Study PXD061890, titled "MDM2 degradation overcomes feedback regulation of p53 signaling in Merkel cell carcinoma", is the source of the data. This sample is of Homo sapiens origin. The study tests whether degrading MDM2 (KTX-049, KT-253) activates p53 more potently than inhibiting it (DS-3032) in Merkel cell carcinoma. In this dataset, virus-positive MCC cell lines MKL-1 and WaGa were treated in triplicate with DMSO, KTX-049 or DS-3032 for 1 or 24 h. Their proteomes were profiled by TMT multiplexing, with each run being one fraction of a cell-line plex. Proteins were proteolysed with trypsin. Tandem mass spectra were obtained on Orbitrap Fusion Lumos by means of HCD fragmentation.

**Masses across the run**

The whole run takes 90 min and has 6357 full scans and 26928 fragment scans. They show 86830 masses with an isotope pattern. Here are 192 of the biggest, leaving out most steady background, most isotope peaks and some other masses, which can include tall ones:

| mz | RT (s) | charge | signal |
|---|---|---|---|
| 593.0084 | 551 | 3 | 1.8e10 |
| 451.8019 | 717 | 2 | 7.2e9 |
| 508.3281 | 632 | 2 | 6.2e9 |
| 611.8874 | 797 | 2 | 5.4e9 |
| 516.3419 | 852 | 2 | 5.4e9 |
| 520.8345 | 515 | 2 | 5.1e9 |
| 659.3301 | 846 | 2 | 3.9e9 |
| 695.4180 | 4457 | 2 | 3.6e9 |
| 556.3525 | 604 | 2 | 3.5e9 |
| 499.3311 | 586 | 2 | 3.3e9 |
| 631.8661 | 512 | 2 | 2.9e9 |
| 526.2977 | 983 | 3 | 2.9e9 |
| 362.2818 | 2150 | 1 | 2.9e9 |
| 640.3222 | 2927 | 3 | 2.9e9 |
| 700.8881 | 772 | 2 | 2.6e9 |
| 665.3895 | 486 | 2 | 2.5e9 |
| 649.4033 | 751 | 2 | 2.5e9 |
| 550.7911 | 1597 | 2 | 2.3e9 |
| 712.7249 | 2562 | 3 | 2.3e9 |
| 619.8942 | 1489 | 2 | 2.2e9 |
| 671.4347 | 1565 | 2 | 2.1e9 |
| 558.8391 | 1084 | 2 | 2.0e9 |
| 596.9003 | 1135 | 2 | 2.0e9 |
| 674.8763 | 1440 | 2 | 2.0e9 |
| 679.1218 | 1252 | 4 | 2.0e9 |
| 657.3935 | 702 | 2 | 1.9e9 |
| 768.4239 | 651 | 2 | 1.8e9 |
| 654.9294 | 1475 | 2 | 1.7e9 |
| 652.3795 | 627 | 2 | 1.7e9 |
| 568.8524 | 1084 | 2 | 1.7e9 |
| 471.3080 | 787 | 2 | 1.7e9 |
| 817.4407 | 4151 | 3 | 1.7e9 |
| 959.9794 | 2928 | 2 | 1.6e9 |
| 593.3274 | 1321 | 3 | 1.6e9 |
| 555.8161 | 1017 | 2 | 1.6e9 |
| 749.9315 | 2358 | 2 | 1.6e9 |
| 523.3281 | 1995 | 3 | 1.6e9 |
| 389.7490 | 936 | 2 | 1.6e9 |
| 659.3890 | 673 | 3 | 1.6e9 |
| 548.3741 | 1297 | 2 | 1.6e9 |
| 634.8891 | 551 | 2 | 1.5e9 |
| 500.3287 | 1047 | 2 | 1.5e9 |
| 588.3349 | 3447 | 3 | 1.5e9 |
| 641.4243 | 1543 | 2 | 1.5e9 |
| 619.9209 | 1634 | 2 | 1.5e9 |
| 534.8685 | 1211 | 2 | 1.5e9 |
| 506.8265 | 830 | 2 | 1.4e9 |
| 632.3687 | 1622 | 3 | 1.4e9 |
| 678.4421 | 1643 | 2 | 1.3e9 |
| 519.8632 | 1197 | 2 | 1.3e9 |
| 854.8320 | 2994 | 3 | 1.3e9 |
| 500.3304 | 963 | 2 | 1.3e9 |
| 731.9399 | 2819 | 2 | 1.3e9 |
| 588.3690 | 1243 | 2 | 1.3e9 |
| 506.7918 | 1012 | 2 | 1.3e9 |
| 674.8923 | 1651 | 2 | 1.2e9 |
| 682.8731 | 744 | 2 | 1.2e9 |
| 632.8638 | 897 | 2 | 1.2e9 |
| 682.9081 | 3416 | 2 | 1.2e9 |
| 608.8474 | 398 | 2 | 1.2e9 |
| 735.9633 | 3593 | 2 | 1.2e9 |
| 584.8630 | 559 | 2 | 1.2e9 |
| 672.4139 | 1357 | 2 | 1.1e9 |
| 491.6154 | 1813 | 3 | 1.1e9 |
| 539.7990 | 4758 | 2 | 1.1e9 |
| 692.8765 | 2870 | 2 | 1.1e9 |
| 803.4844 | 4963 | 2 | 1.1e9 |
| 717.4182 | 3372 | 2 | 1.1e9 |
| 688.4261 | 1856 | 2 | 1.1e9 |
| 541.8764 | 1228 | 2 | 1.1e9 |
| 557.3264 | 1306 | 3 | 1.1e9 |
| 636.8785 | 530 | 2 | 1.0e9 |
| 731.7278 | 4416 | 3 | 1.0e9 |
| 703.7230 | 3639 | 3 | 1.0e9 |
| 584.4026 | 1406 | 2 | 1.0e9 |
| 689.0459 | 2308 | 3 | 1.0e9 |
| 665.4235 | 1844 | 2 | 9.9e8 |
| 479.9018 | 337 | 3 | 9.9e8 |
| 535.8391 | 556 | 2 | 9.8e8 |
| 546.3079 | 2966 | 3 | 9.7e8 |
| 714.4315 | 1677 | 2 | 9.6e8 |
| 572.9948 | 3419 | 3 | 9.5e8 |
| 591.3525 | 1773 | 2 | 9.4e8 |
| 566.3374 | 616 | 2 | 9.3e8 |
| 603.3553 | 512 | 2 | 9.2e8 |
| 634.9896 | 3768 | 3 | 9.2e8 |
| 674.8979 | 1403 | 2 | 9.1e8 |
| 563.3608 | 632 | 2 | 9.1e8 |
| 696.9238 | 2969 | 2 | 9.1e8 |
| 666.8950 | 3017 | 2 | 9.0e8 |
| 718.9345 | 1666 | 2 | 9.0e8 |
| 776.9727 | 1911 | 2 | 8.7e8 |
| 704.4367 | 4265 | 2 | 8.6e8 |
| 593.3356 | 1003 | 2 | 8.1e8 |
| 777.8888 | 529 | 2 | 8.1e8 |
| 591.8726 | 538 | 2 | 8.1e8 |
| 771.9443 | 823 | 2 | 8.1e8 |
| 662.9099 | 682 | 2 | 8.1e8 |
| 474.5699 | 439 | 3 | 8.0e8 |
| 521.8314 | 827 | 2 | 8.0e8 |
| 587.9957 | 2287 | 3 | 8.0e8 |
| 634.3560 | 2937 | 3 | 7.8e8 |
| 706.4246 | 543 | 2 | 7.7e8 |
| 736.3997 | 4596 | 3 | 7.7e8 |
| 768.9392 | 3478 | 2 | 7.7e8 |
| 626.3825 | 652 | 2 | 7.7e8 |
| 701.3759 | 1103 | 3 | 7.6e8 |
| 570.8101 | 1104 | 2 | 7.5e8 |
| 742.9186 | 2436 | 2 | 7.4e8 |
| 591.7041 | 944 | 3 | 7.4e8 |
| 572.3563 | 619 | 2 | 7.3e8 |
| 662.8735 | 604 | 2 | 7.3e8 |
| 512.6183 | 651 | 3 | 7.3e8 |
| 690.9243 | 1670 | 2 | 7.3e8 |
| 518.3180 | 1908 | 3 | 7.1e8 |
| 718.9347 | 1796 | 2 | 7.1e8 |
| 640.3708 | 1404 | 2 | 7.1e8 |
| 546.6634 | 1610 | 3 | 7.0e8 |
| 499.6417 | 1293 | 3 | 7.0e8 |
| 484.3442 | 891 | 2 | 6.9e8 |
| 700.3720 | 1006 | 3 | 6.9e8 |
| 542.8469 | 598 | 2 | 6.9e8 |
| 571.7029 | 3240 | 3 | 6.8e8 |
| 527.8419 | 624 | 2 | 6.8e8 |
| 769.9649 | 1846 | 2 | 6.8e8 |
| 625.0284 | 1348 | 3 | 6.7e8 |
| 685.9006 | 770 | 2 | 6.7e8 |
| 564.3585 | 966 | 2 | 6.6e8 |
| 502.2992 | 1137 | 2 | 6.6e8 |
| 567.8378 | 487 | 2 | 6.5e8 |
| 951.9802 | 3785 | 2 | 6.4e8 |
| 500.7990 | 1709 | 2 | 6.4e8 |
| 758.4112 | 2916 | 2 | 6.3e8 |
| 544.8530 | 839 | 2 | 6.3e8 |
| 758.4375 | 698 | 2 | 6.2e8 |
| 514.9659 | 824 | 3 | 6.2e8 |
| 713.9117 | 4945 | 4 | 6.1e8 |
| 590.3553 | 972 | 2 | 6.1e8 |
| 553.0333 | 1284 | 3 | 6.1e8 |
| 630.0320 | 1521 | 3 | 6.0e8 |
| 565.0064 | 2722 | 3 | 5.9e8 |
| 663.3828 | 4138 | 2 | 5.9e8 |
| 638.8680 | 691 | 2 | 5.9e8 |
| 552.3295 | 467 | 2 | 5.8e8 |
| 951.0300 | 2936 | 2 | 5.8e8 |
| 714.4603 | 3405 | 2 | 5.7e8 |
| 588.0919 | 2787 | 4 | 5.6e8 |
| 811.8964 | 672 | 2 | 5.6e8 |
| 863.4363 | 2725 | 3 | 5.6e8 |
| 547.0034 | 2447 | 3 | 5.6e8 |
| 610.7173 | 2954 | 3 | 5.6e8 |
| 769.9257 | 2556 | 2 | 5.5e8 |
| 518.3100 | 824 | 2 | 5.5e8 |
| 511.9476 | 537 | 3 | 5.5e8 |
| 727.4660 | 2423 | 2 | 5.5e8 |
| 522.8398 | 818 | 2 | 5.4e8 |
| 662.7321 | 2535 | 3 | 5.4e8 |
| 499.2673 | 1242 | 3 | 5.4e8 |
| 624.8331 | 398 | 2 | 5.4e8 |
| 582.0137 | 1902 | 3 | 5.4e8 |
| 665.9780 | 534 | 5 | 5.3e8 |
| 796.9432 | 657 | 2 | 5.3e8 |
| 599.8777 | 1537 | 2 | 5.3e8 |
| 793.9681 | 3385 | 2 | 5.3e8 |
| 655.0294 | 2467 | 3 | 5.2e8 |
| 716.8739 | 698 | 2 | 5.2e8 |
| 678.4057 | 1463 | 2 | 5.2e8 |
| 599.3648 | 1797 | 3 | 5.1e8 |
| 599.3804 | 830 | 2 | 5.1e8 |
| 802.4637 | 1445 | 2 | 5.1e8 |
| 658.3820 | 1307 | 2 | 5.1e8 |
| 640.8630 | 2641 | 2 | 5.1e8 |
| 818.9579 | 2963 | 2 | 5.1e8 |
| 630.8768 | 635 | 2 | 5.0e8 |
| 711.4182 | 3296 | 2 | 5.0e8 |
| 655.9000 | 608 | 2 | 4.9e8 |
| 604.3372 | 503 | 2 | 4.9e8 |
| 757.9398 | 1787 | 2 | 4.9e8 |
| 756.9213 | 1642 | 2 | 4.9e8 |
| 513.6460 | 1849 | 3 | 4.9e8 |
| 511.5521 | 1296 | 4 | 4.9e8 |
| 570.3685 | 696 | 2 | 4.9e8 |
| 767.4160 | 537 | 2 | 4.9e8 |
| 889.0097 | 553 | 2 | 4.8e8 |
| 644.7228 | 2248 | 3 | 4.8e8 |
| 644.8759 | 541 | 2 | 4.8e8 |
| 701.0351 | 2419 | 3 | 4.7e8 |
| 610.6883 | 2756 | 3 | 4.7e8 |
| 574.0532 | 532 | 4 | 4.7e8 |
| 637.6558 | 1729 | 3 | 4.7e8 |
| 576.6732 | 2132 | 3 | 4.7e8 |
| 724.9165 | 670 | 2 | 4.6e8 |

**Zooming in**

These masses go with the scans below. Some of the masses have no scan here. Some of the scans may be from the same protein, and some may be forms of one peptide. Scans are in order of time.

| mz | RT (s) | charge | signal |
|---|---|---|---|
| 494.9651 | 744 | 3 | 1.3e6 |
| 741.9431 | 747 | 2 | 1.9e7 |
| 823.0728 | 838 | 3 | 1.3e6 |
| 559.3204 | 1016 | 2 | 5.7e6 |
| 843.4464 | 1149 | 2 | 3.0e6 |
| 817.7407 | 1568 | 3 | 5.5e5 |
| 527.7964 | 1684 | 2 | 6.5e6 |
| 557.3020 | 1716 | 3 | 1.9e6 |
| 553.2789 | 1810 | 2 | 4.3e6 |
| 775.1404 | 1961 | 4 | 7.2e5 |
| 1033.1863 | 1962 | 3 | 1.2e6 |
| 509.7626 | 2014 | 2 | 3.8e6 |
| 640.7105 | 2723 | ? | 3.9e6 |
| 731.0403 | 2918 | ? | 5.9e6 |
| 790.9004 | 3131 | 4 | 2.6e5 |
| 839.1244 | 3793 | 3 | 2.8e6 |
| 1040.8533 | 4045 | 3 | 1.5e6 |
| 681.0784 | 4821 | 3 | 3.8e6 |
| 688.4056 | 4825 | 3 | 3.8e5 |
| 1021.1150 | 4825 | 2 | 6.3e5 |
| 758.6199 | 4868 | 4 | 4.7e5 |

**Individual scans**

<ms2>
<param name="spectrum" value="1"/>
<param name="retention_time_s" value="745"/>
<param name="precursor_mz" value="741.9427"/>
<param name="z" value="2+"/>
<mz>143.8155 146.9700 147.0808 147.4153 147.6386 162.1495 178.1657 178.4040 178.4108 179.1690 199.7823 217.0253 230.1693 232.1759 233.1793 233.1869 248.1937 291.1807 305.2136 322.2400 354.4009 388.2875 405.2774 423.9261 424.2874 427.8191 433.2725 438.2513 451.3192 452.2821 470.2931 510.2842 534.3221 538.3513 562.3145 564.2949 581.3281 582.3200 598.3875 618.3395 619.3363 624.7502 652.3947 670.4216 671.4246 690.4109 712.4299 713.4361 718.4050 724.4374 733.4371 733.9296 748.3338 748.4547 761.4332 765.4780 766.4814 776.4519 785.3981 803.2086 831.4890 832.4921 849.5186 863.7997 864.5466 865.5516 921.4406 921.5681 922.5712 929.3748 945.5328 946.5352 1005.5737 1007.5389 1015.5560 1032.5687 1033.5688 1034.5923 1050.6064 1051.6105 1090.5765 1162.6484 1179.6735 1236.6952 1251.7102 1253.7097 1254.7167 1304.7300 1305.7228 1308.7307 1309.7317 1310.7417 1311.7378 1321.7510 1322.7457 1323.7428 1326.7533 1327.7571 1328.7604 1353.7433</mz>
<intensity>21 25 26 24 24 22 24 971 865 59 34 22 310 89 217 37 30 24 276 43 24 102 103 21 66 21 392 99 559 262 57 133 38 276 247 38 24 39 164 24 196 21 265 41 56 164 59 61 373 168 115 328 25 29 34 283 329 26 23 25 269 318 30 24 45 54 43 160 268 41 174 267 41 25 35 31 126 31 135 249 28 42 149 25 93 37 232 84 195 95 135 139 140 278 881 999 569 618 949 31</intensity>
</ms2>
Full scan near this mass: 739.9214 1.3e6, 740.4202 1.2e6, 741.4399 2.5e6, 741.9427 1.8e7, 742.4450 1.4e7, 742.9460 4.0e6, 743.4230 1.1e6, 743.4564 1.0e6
Fragment assignments:
  451.32 y1 +K(tmtpro)
  538.35 y2 +S
  652.39 y3 +N
  765.48 y4 +L
  864.55 y5 +V
  921.57 y6 +G
  1050.61 y7 +E
  433.27 b1 +(tmtpro)-Q
  562.31 b2 +E
  619.34 b3 +G
  718.41 b4 +V
  831.49 b5 +L
  945.53 b6 +N
  1032.57 b7 +S
  748.45 y4-NH3
  452.28 y6-H2O 2+
  405.28 a1
  534.32 a2
  690.41 a4
  305.21 intact tag
Peptide call: (tmtpro)-QEGVLNSK(tmtpro)
P(correct): 99%
Close rivals: none

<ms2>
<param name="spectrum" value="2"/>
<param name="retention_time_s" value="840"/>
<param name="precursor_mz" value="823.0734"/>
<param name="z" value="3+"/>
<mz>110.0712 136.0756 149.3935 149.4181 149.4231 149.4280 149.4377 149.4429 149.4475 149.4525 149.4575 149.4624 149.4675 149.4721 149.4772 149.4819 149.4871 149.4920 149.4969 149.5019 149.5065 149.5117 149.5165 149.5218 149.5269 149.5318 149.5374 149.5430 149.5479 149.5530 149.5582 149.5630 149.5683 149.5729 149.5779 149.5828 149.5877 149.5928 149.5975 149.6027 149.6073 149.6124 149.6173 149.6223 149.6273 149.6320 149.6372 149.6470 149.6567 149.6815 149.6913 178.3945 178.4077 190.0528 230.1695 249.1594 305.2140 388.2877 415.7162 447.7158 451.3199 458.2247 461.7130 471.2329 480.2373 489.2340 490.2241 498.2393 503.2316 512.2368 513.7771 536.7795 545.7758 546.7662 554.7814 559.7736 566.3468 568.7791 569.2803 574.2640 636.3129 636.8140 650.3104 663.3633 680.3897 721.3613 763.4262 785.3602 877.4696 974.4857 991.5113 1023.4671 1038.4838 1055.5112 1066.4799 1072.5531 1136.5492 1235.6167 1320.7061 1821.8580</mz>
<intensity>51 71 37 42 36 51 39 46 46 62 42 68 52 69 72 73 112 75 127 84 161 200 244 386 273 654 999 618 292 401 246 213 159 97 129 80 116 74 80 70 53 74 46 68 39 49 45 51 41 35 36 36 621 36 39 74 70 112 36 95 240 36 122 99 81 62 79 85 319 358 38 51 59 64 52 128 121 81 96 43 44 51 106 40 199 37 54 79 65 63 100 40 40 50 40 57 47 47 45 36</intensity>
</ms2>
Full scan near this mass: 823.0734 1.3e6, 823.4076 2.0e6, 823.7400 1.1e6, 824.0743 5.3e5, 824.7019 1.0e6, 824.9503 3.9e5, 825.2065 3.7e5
Fragment assignments:
  451.32 y1 +K(tmtpro)
  566.35 y2 +D
  680.39 y3 +N
  471.23 y5 2+ +NM(ox)
  1055.51 y6 +N
  190.05 b1 +(ac)-M(ox)
  574.26 b4 +DIR
  785.36 b6 +PN
  461.71 b7 2+ +H
  1023.47 b8 +T
  512.24 b8 2+
  1136.55 b9 +I
  568.78 b9 2+
  650.31 b10 2+ +Y
  663.36 y3-NH3
  763.43 y4-CH4SO
  877.47 y5-CH4SO
  991.51 y6-CH4SO
  1038.48 y6-NH3
  721.36 b6-CH4SO
  503.23 b8-H2O 2+
  1072.55 b9-CH4SO
  559.77 b9-H2O 2+
  1235.62 b10-CH4SO
  110.07 immonium H
  136.08 immonium Y
  305.21 intact tag
  569.28 b9 2+ 13C
Peptide call: (ac)-M(ox)DIRPNHTIYINNM(ox)NDK(tmtpro)
P(correct): 99%
Close rivals: none

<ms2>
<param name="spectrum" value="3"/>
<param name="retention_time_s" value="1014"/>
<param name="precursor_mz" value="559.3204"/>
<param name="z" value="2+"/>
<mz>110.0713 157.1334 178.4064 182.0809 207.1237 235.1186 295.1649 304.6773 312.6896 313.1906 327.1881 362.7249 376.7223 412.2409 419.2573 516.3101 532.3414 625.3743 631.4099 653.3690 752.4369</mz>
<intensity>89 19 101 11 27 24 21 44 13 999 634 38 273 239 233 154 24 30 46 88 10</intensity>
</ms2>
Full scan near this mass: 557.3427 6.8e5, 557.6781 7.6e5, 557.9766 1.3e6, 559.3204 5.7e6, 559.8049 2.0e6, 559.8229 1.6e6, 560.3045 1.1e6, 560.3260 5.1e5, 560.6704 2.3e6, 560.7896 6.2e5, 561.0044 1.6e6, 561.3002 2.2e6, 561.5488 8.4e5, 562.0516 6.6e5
Fragment assignments:
  182.08 y1 +Y
  295.16 y2 +L
  419.26 b1 +(tmtpro)-N
  516.31 b2 +P
  653.37 b3 +H
  752.44 b4 +V
  376.72 b4 2+
  412.24 b5 2+ +A
  625.37 a3
  110.07 immonium H
Peptide call: (tmtpro)-NPHVALY
P(correct): 99%
Close rivals: none

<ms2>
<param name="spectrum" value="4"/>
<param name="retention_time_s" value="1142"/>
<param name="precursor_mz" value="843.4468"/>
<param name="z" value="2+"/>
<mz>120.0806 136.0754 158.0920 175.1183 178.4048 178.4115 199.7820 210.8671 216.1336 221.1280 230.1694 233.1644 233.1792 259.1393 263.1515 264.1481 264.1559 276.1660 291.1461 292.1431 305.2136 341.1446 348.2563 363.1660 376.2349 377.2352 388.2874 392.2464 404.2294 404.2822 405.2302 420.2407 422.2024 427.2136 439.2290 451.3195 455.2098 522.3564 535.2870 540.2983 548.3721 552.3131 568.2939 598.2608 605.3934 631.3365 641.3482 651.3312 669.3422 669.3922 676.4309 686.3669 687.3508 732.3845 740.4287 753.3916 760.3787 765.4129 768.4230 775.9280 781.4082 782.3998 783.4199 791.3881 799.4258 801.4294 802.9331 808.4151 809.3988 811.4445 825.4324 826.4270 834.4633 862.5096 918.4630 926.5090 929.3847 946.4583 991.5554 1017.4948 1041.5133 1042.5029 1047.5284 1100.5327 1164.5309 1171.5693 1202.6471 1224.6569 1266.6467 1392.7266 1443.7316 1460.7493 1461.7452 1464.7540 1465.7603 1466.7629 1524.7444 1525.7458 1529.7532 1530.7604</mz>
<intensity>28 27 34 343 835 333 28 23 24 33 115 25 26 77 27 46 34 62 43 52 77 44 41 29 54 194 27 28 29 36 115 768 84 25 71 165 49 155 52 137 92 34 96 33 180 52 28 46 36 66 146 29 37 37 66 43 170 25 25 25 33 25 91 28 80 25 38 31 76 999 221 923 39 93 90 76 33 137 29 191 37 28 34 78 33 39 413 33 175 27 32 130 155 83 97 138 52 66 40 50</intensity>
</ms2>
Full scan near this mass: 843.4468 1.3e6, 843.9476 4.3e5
Fragment assignments:
  451.32 y1 +K(tmtpro)
  522.36 y2 +A
  669.39 y3 +M(ox)
  740.43 y4 +A
  926.51 y5 +W
  1266.65 y8 +PNE
  420.24 b1 +(tmtpro)-D
  631.34 b3 +PN
  760.38 b4 +E
  946.46 b5 +W
  1017.49 b6 +A
  1164.53 b7 +M(ox)
  605.39 y3-CH4SO
  676.43 y4-CH4SO
  862.51 y5-CH4SO
  991.56 y6-CH4SO
  1202.65 y8-CH4SO
  1100.53 b7-CH4SO
  1171.57 b8-CH4SO
  392.25 a1
  732.38 a4
  918.46 a5
  811.44 p-CH4SO 2+
  305.21 intact tag
Peptide call: (tmtpro)-DPNEWAM(ox)AK(tmtpro)
P(correct): 99%
Close rivals: none

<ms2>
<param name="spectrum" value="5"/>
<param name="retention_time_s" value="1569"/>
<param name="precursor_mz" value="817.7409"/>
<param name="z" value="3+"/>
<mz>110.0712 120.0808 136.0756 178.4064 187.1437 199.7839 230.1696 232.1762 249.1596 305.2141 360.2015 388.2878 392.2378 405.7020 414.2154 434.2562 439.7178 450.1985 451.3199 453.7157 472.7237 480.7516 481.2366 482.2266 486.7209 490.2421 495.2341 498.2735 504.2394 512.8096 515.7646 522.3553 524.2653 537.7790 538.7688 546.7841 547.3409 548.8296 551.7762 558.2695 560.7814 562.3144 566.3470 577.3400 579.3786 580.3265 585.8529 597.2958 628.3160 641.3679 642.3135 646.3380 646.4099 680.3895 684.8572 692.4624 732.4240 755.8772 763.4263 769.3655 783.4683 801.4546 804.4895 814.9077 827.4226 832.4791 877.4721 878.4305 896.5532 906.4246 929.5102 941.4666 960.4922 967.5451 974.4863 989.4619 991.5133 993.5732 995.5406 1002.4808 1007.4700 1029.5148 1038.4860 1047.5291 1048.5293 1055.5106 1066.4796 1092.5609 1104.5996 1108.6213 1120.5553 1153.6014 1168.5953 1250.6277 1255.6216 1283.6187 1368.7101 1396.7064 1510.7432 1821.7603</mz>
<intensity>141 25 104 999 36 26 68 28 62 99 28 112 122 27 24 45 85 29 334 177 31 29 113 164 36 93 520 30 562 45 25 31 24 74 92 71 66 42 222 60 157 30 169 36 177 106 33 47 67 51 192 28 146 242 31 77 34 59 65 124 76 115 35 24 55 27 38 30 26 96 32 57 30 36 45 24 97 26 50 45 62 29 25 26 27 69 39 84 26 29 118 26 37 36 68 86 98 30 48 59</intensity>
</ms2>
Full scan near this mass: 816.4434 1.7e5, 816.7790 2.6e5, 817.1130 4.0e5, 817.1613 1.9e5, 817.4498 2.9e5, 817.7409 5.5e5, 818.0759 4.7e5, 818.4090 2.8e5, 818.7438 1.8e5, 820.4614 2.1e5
Compared with scan 2, this peptide measures about 16.00 Da lighter. Recurring here: scan 2's y1, y2, y3 and y6. Shifted by that mass, divided by the ion's charge: that scan's b4 to 558.27, b6 to 769.37, b7 2+ to 453.72, b8 to 1007.47, b8 2+ to 504.24.
Fragment assignments:
  451.32 y1 +K(tmtpro)
  566.35 y2 +D
  680.39 y3 +N
  827.42 y4 +M(ox)
  414.22 y4 2+
  941.47 y5 +N
  1055.51 y6 +N
  1168.60 y7 +I
  558.27 b4
  769.37 b6 +PN
  906.42 b7 +H
  453.72 b7 2+
  1007.47 b8 +T
  504.24 b8 2+
  1120.56 b9 +I
  560.78 b9 2+
  1283.62 b10 +Y
  642.31 b10 2+
  1396.71 b11 +I
  1510.74 b12 +N
  755.88 b12 2+
  763.43 y4-CH4SO
  405.70 y4-NH3 2+
  877.47 y5-CH4SO
  991.51 y6-CH4SO
  1038.49 y6-NH3
  1104.60 y7-CH4SO
  989.46 b8-H2O
  495.23 b8-H2O 2+
  551.78 b9-H2O 2+
  878.43 a7
  1092.56 a9
  1255.62 a10
  1368.71 a11
  110.07 immonium H
  136.08 immonium Y
  305.21 intact tag
Peptide call: (ac)-MDIRPNHTIYINNM(ox)NDK(tmtpro)
P(correct): 99%
Close rivals: none

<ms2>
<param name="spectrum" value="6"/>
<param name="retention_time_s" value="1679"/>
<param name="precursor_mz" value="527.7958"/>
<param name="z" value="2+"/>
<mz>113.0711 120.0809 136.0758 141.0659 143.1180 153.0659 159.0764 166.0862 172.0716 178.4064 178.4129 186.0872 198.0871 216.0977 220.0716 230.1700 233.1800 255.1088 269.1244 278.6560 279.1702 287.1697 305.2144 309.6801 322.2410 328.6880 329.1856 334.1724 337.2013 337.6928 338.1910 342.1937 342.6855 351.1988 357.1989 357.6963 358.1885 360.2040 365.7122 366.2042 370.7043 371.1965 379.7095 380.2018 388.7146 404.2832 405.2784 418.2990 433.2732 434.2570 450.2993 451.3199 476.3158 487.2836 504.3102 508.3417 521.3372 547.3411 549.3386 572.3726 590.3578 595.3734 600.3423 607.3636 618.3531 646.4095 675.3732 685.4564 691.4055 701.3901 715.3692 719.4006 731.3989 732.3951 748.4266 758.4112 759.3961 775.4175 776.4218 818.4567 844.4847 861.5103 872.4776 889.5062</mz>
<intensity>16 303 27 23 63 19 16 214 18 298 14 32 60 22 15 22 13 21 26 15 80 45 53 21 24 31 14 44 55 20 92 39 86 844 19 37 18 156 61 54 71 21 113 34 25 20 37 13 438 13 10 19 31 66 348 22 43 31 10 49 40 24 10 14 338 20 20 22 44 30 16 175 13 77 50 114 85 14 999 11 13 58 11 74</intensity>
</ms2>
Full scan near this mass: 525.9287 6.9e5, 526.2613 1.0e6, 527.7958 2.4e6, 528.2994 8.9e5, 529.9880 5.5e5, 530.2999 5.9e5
Fragment assignments:
  166.09 y1 +F
  279.17 y2 +L
  433.27 b1 +(tmtpro)-Q
  504.31 b2 +A
  618.35 b3 +N
  719.40 b4 +T
  776.42 b5 +G
  889.51 b6 +L
  487.28 b2-NH3
  600.34 b3-H2O
  701.39 b4-H2O
  758.41 b5-H2O
  759.40 b5-NH3
  872.48 b6-NH3
  405.28 a1
  476.32 a2
  590.36 a3
  691.41 a4
  748.43 a5
  861.51 a6
  141.07 int TG-H2O
  159.08 int TG
  186.09 int AN
  198.09 int NT-H2O
  216.10 int NT
  120.08 immonium F
  305.21 intact tag
Peptide call: (tmtpro)-QANTGLF
P(correct): 99%
Close rivals: none

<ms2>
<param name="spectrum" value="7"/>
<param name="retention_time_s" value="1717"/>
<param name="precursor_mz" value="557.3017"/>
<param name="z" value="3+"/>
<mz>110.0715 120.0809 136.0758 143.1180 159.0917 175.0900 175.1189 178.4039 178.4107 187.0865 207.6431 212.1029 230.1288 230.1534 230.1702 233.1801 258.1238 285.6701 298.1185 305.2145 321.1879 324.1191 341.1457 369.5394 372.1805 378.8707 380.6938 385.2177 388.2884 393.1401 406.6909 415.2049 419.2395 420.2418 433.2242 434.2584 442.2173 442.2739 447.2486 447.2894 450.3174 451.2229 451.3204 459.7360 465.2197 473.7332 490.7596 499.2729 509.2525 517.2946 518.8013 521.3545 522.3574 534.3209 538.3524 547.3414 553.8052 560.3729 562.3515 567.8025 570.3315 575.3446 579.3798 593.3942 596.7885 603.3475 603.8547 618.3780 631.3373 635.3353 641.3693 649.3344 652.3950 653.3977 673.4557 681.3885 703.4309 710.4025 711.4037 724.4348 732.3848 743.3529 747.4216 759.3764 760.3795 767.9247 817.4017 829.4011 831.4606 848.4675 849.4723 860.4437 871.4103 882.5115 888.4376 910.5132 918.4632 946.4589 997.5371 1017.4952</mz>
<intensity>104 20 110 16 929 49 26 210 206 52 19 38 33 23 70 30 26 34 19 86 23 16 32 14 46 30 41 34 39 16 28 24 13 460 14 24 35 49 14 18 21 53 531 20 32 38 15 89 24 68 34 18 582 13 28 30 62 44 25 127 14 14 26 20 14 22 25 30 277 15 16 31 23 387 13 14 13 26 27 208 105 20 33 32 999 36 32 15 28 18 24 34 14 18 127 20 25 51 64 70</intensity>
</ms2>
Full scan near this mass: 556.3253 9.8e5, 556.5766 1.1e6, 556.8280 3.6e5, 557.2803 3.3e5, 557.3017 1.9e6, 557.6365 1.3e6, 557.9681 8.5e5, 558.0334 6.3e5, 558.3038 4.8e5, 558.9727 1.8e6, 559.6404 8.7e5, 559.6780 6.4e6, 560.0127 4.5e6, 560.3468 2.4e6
Relative to scan 4, this peptide measures about 16.00 Da lighter. The peaks in common include that scan's b1, b3, b4, b5, b6, y1 and y2. Moved by the same mass: scan 4's y3 to 653.40, y4 to 724.43, y5 to 910.51.
Fragment assignments:
  451.32 y1 +K(tmtpro)
  522.36 y2 +A
  653.40 y3 +M
  724.43 y4 +A
  910.51 y5 +W
  420.24 b1 +(tmtpro)-D
  517.29 b2 +P
  631.34 b3 +N
  760.38 b4 +E
  946.46 b5 +W
  1017.50 b6 +A
  447.25 y5-NH3 2+
  743.35 b4-NH3
  603.35 a3
  732.38 a4
  918.46 a5
  212.10 int PN
  230.13 int WA-CO
  258.12 int WA
  341.15 int PNE
  159.09 immonium W
  305.21 intact tag
Peptide call: (tmtpro)-DPNEWAMAK(tmtpro)
P(correct): 99%
Close rivals: none

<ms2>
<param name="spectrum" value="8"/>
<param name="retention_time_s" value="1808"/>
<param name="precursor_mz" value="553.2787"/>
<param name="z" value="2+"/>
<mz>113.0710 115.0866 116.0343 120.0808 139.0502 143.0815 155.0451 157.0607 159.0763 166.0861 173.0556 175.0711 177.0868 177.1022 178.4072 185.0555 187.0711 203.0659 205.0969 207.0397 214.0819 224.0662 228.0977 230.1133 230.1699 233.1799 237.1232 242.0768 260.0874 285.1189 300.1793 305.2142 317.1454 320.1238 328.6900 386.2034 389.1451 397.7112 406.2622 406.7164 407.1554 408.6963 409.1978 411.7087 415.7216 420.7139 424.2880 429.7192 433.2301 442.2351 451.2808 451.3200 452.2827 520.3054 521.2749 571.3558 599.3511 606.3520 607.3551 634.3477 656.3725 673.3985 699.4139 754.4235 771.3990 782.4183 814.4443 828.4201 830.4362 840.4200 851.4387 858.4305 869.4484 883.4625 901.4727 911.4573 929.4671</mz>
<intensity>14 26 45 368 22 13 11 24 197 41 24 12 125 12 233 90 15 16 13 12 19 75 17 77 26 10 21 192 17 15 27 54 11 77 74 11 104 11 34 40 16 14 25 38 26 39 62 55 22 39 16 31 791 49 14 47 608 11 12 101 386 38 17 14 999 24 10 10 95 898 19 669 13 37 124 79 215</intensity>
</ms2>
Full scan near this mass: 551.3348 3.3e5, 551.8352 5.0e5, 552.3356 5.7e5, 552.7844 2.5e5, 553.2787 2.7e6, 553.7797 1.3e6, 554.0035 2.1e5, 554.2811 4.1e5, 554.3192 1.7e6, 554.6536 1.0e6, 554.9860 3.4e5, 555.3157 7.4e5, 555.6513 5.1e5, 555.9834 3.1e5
Fragment assignments:
  177.09 y2 +AS
  452.28 b1 +(tmtpro)-F
  599.35 b2 +F
  656.37 b3 +G
  771.40 b4 +D
  858.43 b5 +S
  929.47 b6 +A
  159.08 y2-H2O
  230.11 y3-H2O
  317.15 y4-H2O
  840.42 b5-H2O
  911.46 b6-H2O
  424.29 a1
  571.36 a2
  830.44 a5
  901.47 a6
  115.09 int AA-CO
  143.08 int AA
  173.06 int GD
  175.07 int DS-CO
  177.10 int FG-CO
  185.06 int DS-H2O
  203.07 int DS
  205.10 int FG
  242.08 int GDS-H2O
  260.09 int GDS
  320.12 int FGD
  407.16 int FGDS
  120.08 immonium F
  305.21 intact tag
Peptide call: (tmtpro)-FFGDSAAS
P(correct): 99%
Close rivals: none

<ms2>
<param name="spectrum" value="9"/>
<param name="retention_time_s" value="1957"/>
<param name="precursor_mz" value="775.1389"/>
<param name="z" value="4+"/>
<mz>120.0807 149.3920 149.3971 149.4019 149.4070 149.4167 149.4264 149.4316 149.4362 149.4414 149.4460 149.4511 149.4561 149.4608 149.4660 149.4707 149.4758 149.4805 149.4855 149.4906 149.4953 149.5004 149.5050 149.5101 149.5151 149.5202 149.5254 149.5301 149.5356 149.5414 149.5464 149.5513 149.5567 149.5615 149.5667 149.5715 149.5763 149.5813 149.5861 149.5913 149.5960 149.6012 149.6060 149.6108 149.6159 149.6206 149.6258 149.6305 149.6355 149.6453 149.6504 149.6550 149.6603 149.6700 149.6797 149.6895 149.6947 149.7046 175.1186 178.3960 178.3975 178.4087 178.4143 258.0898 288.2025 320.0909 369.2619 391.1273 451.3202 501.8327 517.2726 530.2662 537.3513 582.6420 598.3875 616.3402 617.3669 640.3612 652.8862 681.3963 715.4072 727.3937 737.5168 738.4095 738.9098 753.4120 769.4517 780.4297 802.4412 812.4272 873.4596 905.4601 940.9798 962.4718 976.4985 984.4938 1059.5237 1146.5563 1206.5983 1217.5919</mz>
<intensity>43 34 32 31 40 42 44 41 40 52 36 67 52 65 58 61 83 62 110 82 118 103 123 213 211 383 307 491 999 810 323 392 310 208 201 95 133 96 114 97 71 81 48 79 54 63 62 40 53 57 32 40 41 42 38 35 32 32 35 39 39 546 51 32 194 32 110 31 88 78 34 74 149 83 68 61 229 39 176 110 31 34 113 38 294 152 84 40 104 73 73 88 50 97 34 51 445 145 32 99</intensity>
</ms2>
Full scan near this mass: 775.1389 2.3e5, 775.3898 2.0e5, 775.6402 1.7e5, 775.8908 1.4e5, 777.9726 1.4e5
Fragment assignments:
  175.12 y1 +R
  288.20 y2 +L
  517.27 y4 +ND
  616.34 y5 +V
  715.41 y6 +V
  802.44 y7 +S
  962.47 y8 +C(cam)
  1059.52 y9 +P
  530.27 y9 2+
  1146.56 y10 +S
  1217.59 y11 +A
  737.52 b1 +(tmtpro)-K(tmtpro)
  369.26 b1 2+
  501.83 b4 2+ +PPA
  537.35 b5 2+ +A
  617.37 b6 2+ +C(cam)
  652.89 b7 2+ +A
  681.40 b8 2+ +G
  738.91 b9 2+ +D
  812.43 b10 2+ +M(ox)
  905.46 b12 2+ +AD
  940.98 b13 2+ +A
  976.50 b14 2+ +A
  320.09 int GDM(ox)
  391.13 int AGDM(ox)
Peptide call: (tmtpro)-K(tmtpro)PPAAC(cam)AGDM(ox)ADAASPC(cam)SVVNDLR
P(correct): 99%
Close rivals: none

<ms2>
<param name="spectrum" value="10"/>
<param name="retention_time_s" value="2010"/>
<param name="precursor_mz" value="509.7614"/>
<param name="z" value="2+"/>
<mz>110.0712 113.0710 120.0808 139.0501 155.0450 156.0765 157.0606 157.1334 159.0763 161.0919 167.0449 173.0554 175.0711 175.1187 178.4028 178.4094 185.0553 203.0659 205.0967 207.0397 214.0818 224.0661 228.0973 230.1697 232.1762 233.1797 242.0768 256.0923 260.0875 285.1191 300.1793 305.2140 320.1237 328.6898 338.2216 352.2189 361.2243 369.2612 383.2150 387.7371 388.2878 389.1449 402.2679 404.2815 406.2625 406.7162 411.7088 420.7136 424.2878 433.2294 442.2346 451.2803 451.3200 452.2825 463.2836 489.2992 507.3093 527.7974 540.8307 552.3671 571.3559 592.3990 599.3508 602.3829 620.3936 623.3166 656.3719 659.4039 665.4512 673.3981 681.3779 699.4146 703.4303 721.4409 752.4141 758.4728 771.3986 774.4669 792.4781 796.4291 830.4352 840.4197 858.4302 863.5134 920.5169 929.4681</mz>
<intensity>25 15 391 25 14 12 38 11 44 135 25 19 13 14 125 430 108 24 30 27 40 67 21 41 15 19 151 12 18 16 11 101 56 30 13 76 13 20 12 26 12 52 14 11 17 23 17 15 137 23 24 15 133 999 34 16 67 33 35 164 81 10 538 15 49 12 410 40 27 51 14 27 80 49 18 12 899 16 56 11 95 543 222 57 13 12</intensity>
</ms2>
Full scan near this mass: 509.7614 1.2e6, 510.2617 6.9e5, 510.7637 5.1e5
Against scan 8, the neutral mass is about 87.03 Da lighter. Recurring here: that scan's b1, b2, b3, b4, b5 and b6.
Fragment assignments:
  161.09 y2 +AA
  452.28 b1 +(tmtpro)-F
  599.35 b2 +F
  656.37 b3 +G
  771.40 b4 +D
  858.43 b5 +S
  929.47 b6 +A
  840.42 b5-H2O
  424.29 a1
  571.36 a2
  830.44 a5
  159.08 int SA
  173.06 int GD
  175.07 int DS-CO
  185.06 int DS-H2O
  203.07 int DS
  205.10 int FG
  242.08 int GDS-H2O
  260.09 int GDS
  320.12 int FGD
  120.08 immonium F
  305.21 intact tag
Peptide call: (tmtpro)-FFGDSAA
P(correct): 98%
Close rivals: none

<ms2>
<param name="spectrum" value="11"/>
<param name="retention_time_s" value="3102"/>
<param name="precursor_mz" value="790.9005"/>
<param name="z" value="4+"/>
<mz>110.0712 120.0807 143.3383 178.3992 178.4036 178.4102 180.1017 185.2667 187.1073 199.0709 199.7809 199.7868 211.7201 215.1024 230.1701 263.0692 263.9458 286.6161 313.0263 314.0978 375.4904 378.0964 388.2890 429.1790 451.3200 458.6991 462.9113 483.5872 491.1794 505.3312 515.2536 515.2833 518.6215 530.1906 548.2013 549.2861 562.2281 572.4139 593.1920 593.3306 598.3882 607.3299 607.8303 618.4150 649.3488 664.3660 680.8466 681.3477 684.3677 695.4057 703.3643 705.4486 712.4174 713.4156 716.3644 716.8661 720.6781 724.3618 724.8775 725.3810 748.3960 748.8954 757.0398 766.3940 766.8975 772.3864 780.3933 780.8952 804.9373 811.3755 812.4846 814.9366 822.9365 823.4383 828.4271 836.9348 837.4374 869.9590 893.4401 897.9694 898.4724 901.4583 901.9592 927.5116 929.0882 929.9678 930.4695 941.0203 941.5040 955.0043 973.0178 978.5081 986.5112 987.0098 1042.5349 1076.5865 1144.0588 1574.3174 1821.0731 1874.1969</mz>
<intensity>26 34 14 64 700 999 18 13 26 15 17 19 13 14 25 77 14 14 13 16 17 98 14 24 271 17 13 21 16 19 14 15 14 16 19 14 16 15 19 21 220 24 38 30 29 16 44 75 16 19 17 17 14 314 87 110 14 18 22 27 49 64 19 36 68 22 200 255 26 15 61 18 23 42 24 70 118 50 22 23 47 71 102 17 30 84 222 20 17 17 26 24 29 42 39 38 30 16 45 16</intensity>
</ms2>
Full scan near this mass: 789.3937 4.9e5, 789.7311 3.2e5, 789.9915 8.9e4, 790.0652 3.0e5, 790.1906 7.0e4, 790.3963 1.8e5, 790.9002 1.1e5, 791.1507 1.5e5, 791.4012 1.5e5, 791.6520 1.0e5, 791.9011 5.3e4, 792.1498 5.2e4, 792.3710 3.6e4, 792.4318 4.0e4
Fragment assignments:
  451.32 y1 +K(tmtpro)
  598.39 y2 +F
  713.42 y3 +D
  812.48 y4 +V
  927.51 y5 +D
  1042.53 y6 +D
  505.33 b2 +(tmtpro)-TV
  618.42 b3 +L
  705.45 b4 +S
  1076.59 b8
  607.33 b9 2+ +H
  680.85 b10 2+ +M(ox)
  716.36 b11 2+ +A
  780.39 b12 2+ +Q
  836.93 b13 2+ +I
  901.46 b14 2+ +E
  929.97 b15 2+ +G
  986.51 b16 2+ +L
  695.41 y3-H2O
  828.43 b13-NH3 2+
  378.10 int M(ox)DD
  491.18 int LM(ox)DD
  110.07 immonium H
  120.08 immonium F
  716.87 b11 2+ 13C
  780.90 b12 2+ 13C
  837.44 b13 2+ 13C
  901.96 b14 2+ 13C
  987.01 b16 2+ 13C
Peptide call: (tmtpro)-TVLSANADHM(ox)AQIEGLM(ox)DDVDFK(tmtpro)
P(correct): 99%
Close rivals: none

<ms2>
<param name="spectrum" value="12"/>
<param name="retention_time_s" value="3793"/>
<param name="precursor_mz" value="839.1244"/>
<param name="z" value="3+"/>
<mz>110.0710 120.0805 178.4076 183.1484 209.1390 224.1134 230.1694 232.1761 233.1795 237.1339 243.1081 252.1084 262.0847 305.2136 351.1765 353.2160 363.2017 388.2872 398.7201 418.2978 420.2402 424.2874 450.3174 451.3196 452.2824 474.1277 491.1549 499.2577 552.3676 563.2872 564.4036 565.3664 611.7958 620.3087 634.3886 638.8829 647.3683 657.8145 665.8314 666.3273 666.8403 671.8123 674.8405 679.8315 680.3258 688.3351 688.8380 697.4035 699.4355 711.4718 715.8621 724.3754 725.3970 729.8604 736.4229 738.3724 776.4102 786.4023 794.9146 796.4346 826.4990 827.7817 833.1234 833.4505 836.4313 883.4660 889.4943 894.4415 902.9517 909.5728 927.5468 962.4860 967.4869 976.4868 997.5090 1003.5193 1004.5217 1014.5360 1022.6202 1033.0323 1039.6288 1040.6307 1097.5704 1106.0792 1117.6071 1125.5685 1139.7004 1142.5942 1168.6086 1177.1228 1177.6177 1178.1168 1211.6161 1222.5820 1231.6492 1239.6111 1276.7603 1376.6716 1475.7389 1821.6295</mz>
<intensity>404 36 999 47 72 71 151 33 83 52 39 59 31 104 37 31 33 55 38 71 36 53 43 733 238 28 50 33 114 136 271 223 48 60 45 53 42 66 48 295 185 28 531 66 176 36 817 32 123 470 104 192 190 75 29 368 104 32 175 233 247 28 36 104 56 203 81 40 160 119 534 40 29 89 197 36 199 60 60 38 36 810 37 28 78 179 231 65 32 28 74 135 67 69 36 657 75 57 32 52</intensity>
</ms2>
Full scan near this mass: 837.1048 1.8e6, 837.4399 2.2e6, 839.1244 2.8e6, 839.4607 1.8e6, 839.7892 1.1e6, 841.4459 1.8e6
Fragment assignments:
  451.32 y1 +K(tmtpro)
  564.40 y2 +I
  711.47 y3 +F
  826.50 y4 +D
  927.55 y5 +T
  1040.63 y6 +L
  1139.70 y7 +V
  1276.76 y8 +H
  638.88 y8 2+
  452.28 b1 +(tmtpro)-F
  565.37 b2 +I
  725.40 b3 +C(cam)
  796.43 b4 +A
  883.47 b5 +S
  997.51 b6 +N
  1125.57 b7 +Q
  1239.61 b8 +N
  1376.67 b9 +H
  688.84 b9 2+
  1475.74 b10 +V
  738.37 b10 2+
  794.91 b11 2+ +L
  902.95 b13 2+ +TD
  976.49 b14 2+ +F
  1033.03 b15 2+ +I
  1022.62 y6-H2O
  1222.58 b8-NH3
  679.83 b9-H2O 2+
  680.33 b9-NH3 2+
  729.86 b10-NH3 2+
  786.40 b11-NH3 2+
  836.43 b12-H2O 2+
  894.44 b13-NH3 2+
  967.49 b14-H2O 2+
  424.29 a1
  697.40 a3
  1097.57 a7
  1211.62 a8
  833.12 p-H2O 3+
  833.45 p-NH3 3+
  209.14 int HV-CO
  224.11 int NH-CO
  237.13 int HV
  243.11 int NQ
  252.11 int NH
  351.18 int NHV
  110.07 immonium H
  120.08 immonium F
  305.21 intact tag
Peptide call: (tmtpro)-FIC(cam)ASNQNHVLTDFIK(tmtpro)
P(correct): 99%
Close rivals: none

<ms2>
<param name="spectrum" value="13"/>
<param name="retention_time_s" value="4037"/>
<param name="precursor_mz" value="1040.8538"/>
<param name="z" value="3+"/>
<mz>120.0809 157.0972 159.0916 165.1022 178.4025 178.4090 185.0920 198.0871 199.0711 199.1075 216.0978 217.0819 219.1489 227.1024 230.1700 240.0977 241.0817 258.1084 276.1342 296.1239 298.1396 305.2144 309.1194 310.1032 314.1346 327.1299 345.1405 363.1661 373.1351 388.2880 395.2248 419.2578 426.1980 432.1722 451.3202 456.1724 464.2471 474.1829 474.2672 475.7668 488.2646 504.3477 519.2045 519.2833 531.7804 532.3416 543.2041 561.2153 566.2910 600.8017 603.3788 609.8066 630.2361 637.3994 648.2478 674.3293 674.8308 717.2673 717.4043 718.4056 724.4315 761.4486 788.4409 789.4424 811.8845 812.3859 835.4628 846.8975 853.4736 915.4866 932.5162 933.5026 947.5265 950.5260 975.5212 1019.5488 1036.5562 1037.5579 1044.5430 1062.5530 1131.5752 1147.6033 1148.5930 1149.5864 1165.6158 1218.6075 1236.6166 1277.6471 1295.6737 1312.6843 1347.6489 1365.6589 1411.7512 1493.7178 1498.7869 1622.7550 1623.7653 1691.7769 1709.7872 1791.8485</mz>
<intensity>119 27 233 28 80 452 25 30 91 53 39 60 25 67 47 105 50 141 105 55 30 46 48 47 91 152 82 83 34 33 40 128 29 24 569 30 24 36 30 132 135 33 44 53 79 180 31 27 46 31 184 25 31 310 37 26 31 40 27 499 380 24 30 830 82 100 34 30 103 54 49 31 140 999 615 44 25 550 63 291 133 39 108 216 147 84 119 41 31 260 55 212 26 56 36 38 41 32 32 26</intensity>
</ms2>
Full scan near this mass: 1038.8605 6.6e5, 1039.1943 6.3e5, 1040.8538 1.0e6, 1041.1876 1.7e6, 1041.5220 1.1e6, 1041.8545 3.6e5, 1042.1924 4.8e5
Fragment assignments:
  451.32 y1 +K(tmtpro)
  637.40 y2 +W
  724.43 y3 +S
  853.47 y4 +E
  950.53 y5 +P
  475.77 y5 2+
  1037.56 y6 +S
  519.28 y6 2+
  1165.62 y7 +Q
  1312.68 y8 +F
  1411.75 y9 +V
  1498.79 y10 +S
  419.26 b1 +(tmtpro)-N
  532.34 b2 +I
  603.38 b3 +A
  718.41 b4 +D
  789.44 b5 +A
  975.52 b6 +W
  1062.55 b7 +S
  1149.59 b8 +S
  1236.62 b9 +S
  1365.66 b10 +E
  1493.72 b11 +Q
  1622.76 b12 +E
  1709.79 b13 +S
  835.46 y4-H2O
  932.52 y5-H2O
  933.50 y5-NH3
  1019.55 y6-H2O
  1147.60 y7-H2O
  1148.59 y7-NH3
  1044.54 b7-H2O
  1131.58 b8-H2O
  1218.61 b9-H2O
  1347.65 b10-H2O
  1691.78 b13-H2O
  1791.85 b14-NH3
  504.35 a2
  761.45 a5
  947.53 a6
  157.10 int SP-CO
  185.09 int SP
  198.09 int QS-H2O
  199.07 int SE-H2O
  199.11 int PE-CO
  216.10 int QS
  217.08 int SE
  227.10 int PE
  240.10 int EQ-H2O
  258.11 int EQ
  276.13 int FQ
  296.12 int SPE-H2O
  314.13 int SPE
  327.13 int SEQ-H2O
  345.14 int SEQ
  363.17 int FQS
  432.17 int SSEQ
  474.18 int SEQE
  120.08 immonium F
  159.09 immonium W
  305.21 intact tag
  1623.77 b12 13C
Peptide call: (tmtpro)-NIADAWSSSEQESVFQSPESWK(tmtpro)
P(correct): 99%
Close rivals: none

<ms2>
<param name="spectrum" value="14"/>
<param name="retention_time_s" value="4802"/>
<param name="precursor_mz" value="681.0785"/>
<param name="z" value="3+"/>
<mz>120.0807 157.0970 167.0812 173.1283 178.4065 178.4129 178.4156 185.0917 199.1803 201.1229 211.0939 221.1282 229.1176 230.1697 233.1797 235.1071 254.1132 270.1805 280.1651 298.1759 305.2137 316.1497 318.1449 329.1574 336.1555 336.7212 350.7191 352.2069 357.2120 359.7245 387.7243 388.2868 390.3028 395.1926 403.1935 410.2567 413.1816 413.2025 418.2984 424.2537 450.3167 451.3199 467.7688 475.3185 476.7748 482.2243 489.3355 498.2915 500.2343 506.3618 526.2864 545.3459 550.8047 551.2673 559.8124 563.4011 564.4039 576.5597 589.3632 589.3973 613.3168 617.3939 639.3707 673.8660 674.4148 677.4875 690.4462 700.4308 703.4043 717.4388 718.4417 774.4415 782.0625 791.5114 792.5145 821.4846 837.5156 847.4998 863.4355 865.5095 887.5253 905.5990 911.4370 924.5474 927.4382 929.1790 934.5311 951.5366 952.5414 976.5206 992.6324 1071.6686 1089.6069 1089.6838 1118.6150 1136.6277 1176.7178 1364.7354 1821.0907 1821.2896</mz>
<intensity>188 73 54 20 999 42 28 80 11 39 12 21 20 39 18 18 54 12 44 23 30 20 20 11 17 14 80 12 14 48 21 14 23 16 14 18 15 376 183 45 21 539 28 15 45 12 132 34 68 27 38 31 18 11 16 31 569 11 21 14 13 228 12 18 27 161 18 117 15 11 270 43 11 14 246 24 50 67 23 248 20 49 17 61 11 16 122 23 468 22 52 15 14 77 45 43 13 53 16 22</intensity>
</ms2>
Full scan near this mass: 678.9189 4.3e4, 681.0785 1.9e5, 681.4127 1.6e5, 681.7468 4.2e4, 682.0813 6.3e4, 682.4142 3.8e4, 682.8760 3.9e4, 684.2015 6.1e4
Fragment assignments:
  451.32 y1 +K(tmtpro)
  564.40 y2 +L
  677.49 y3 +I
  792.51 y4 +D
  905.60 y5 +I
  992.63 y6 +S
  1089.68 y7 +P
  545.35 y7 2+
  1176.72 y8 +S
  418.30 b1 +(tmtpro)-L
  489.34 b2 +A
  617.39 b3 +Q
  718.44 b4 +T
  865.51 b5 +F
  952.54 b6 +S
  1136.63 b8 +PS
  1364.74 b10 +ID
  1071.67 y7-H2O
  700.43 b4-H2O
  847.50 b5-H2O
  934.53 b6-H2O
  1118.62 b8-H2O
  390.30 a1
  589.40 a3
  690.45 a4
  837.52 a5
  924.55 a6
  157.10 int SP-CO
  167.08 int SP-H2O
  173.13 int SI-CO
  185.09 int SP
  201.12 int SI
  229.12 int ID
  235.11 int FS
  280.17 int PSI-H2O
  298.18 int PSI
  316.15 int SID
  318.14 int TFS-H2O
  336.16 int TFS
  413.20 int PSID
  526.29 int PSIDI
  639.37 int PSIDIL
  120.08 immonium F
  305.21 intact tag
Peptide call: (tmtpro)-LAQTFSPSIDILK(tmtpro)
P(correct): 99%
Close rivals: none

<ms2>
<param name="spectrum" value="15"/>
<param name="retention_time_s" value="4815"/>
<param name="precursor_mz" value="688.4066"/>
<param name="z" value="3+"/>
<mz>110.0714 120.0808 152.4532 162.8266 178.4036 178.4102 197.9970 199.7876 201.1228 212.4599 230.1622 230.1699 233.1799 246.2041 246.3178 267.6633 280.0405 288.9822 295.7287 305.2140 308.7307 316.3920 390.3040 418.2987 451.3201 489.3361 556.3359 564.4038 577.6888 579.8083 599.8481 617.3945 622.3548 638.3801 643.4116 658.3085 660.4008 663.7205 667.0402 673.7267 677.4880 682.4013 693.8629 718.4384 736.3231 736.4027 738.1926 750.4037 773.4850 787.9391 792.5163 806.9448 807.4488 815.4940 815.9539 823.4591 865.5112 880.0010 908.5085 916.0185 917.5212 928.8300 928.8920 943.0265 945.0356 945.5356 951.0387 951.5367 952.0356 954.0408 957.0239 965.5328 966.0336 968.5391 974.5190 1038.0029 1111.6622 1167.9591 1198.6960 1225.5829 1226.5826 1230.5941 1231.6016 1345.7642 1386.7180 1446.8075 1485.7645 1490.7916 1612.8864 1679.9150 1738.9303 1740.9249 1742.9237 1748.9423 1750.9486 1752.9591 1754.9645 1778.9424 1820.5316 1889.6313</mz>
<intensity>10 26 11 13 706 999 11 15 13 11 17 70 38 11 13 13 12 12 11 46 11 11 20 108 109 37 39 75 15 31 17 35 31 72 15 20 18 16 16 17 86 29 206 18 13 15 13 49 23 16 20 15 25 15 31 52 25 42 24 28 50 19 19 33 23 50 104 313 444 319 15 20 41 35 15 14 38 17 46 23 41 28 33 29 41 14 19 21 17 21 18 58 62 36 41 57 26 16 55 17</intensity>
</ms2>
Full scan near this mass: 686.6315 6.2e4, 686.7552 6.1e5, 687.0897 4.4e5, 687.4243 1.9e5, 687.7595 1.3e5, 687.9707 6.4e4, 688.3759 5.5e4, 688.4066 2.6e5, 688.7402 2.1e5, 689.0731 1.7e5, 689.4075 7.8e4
Compared with scan 14, this peptide measures about 21.98 Da heavier. Recurring here: that scan's b1, b2, b3, b4, b5, y1, y2 and y3. Moved by the same mass, divided by the ion's charge: scan 14's b10 to 1386.72, y7 to 1111.66, y7 2+ to 556.34, y8 to 1198.70.
Fragment assignments:
  451.32 y1 +K(tmtpro)
  564.40 y2 +L
  677.49 y3 +I
  1111.66 y7
  556.34 y7 2+
  1198.70 y8 +S
  599.85 y8 2+
  1345.76 y9 +F
  1446.81 y10 +T
  787.94 y11 2+ +Q
  823.46 y12 2+ +A
  418.30 b1 +(tmtpro)-L
  489.34 b2 +A
  617.39 b3 +Q
  718.44 b4 +T
  865.51 b5 +F
  1386.72 b10
  1612.89 b12 +IL
  390.30 a1
  682.40 p-H2O 3+
  120.08 immonium F
  305.21 intact tag
Peptide call: (tmtpro)-LAQTFSPSIDILK(tmtpro) with a sodium ion in place of a proton (+21.982 Da) (unlocalised)
P(correct): 90%
Close rivals: none

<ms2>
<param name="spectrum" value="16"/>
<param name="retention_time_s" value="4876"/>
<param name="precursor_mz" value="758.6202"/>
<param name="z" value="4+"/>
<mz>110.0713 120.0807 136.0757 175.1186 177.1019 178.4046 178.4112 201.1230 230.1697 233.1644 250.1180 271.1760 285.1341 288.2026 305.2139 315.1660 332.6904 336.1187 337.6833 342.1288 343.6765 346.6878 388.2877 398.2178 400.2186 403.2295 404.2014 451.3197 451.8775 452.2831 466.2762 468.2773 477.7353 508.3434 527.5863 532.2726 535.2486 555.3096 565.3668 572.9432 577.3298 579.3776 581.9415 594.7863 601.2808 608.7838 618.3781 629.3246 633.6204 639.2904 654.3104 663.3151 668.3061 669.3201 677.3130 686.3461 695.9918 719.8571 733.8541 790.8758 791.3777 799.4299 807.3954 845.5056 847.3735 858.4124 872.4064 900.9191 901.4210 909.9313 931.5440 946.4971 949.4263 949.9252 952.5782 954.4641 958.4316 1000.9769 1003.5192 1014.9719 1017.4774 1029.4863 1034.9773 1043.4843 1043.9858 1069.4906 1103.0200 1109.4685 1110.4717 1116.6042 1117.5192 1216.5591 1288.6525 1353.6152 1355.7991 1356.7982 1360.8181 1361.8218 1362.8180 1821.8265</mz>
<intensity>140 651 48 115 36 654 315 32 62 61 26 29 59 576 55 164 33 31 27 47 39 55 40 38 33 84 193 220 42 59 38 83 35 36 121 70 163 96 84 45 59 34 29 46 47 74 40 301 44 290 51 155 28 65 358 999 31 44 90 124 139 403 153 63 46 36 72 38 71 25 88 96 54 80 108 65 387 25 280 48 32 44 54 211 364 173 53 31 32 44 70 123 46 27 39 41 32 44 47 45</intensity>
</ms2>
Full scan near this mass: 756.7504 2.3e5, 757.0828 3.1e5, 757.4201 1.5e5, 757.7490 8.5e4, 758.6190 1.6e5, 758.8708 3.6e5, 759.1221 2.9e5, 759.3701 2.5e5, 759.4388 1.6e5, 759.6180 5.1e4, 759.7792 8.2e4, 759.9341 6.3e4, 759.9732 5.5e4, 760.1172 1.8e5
Fragment assignments:
  175.12 y1 +R
  288.20 y2 +L
  403.23 y3 +D
  532.27 y4 +E
  629.32 y5 +P
  315.17 y5 2+
  686.35 y6 +G
  343.68 y6 2+
  799.43 y7 +L
  400.22 y7 2+
  946.50 y8 +F
  1003.52 y9 +G
  1116.60 y10 +L
  1288.65 y12 +GD
  468.28 b1 +(tmtpro)-Y
  555.31 b2 +S
  346.69 b3 2+ +H
  807.40 b4 +D
  404.20 b4 2+
  954.46 b5 +F
  477.74 b5 2+
  1069.49 b6 +N(deam)
  535.25 b6 2+
  1216.56 b7 +F
  608.78 b7 2+
  1353.62 b8 +H
  677.31 b8 2+
  451.88 b8 3+
  733.85 b9 2+ +I
  790.88 b10 2+ +N
  527.59 b10 3+
  872.41 b11 2+ +Y
  581.94 b11 3+
  900.92 b12 2+ +G
  958.43 b13 2+ +D
  639.29 b13 3+
  1014.97 b14 2+ +L
  1043.48 b15 2+ +G
  695.99 b15 3+
  271.18 y2-NH3
  669.32 y6-NH3
  337.68 b3-H2O 2+
  668.31 b8-H2O 2+
  949.43 b13-H2O 2+
  949.93 b13-NH3 2+
  1034.98 b15-NH3 2+
  285.13 int FH
  336.12 int YGD
  342.13 int PED
  398.22 int FHI
  110.07 immonium H
  120.08 immonium F
  136.08 immonium Y
  305.21 intact tag
  791.38 b10 2+ 13C
  901.42 b12 2+ 13C
  1043.99 b15 2+ 13C
Peptide call: (tmtpro)-YSHDFN(deam)FHINYGDLGFLGPEDLR
P(correct): 99%
Close rivals: none

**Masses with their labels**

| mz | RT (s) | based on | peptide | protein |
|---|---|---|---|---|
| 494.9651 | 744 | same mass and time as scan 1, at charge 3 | (tmtpro)-QEGVLNSK(tmtpro) | THOP1 |
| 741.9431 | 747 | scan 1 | (tmtpro)-QEGVLNSK(tmtpro) | THOP1 |
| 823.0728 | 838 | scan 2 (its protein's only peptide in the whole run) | (ac)-M(ox)DIRPNHTIYINNM(ox)NDK(tmtpro) | SNRPB2 (rests on one peptide) |
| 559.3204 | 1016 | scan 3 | (tmtpro)-NPHVALY | HYOU1 (or a close relative) |
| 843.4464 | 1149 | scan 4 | (tmtpro)-DPNEWAM(ox)AK(tmtpro) | PRUNE2 |
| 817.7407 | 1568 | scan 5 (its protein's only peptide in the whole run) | (ac)-MDIRPNHTIYINNM(ox)NDK(tmtpro) | SNRPB2 (rests on one peptide) |
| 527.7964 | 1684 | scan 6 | (tmtpro)-QANTGLF | THOP1 |
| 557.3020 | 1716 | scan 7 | (tmtpro)-DPNEWAMAK(tmtpro) | PRUNE2 |
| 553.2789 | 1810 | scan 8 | (tmtpro)-FFGDSAAS | HYOU1 |
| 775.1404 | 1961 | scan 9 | (tmtpro)-K(tmtpro)PPAAC(cam)AGDM(ox)ADAASPC(cam)SVVNDLR | THOP1 |
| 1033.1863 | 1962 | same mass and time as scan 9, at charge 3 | (tmtpro)-K(tmtpro)PPAAC(cam)AGDM(ox)ADAASPC(cam)SVVNDLR | THOP1 |
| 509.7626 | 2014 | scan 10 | (tmtpro)-FFGDSAA | HYOU1 |
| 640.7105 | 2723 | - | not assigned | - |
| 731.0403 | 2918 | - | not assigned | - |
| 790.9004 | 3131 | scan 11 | (tmtpro)-TVLSANADHM(ox)AQIEGLM(ox)DDVDFK(tmtpro) | HYOU1 |
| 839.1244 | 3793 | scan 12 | (tmtpro)-FIC(cam)ASNQNHVLTDFIK(tmtpro) | THNSL1 |
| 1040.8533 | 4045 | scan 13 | (tmtpro)-NIADAWSSSEQESVFQSPESWK(tmtpro) | PRUNE2 |
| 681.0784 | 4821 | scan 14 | (tmtpro)-LAQTFSPSIDILK(tmtpro) | THNSL1 |
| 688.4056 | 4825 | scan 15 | (tmtpro)-LAQTFSPSIDILK(tmtpro) with a sodium ion in place of a proton (+21.982 Da); the site is not settled | THNSL1 |
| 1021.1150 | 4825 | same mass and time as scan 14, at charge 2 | (tmtpro)-LAQTFSPSIDILK(tmtpro) | THNSL1 |
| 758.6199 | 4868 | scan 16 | (tmtpro)-YSHDFN(deam)FHINYGDLGFLGPEDLR | HYOU1 |

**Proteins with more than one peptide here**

- Scans 1, 6 and 9: 3 peptides of Thimet oligopeptidase (THOP1, P52888). These scans cover residues 2-25, 544-550 and 629-636 of its 689 residues.
- Scans 3, 8, 10, 11 and 16: 5 peptides of Hypoxia up-regulated protein 1 (HYOU1, Q9Y4L1). These scans cover residues 80-87, 110-116, 318-340 and 487-509 of its 999 residues. 1 of the peptides could also come from a close relative.
- Scans 4, 7 and 13: 2 peptides of Protein prune homolog 2 (PRUNE2, Q8WUY3). These scans cover residues 666-687 and 830-838 of its 3088 residues.
- Scans 12, 14 and 15: 2 peptides of Threonine synthase-like 1 (THNSL1, Q8IYQ7). These scans cover residues 530-545 and 556-568 of its 743 residues.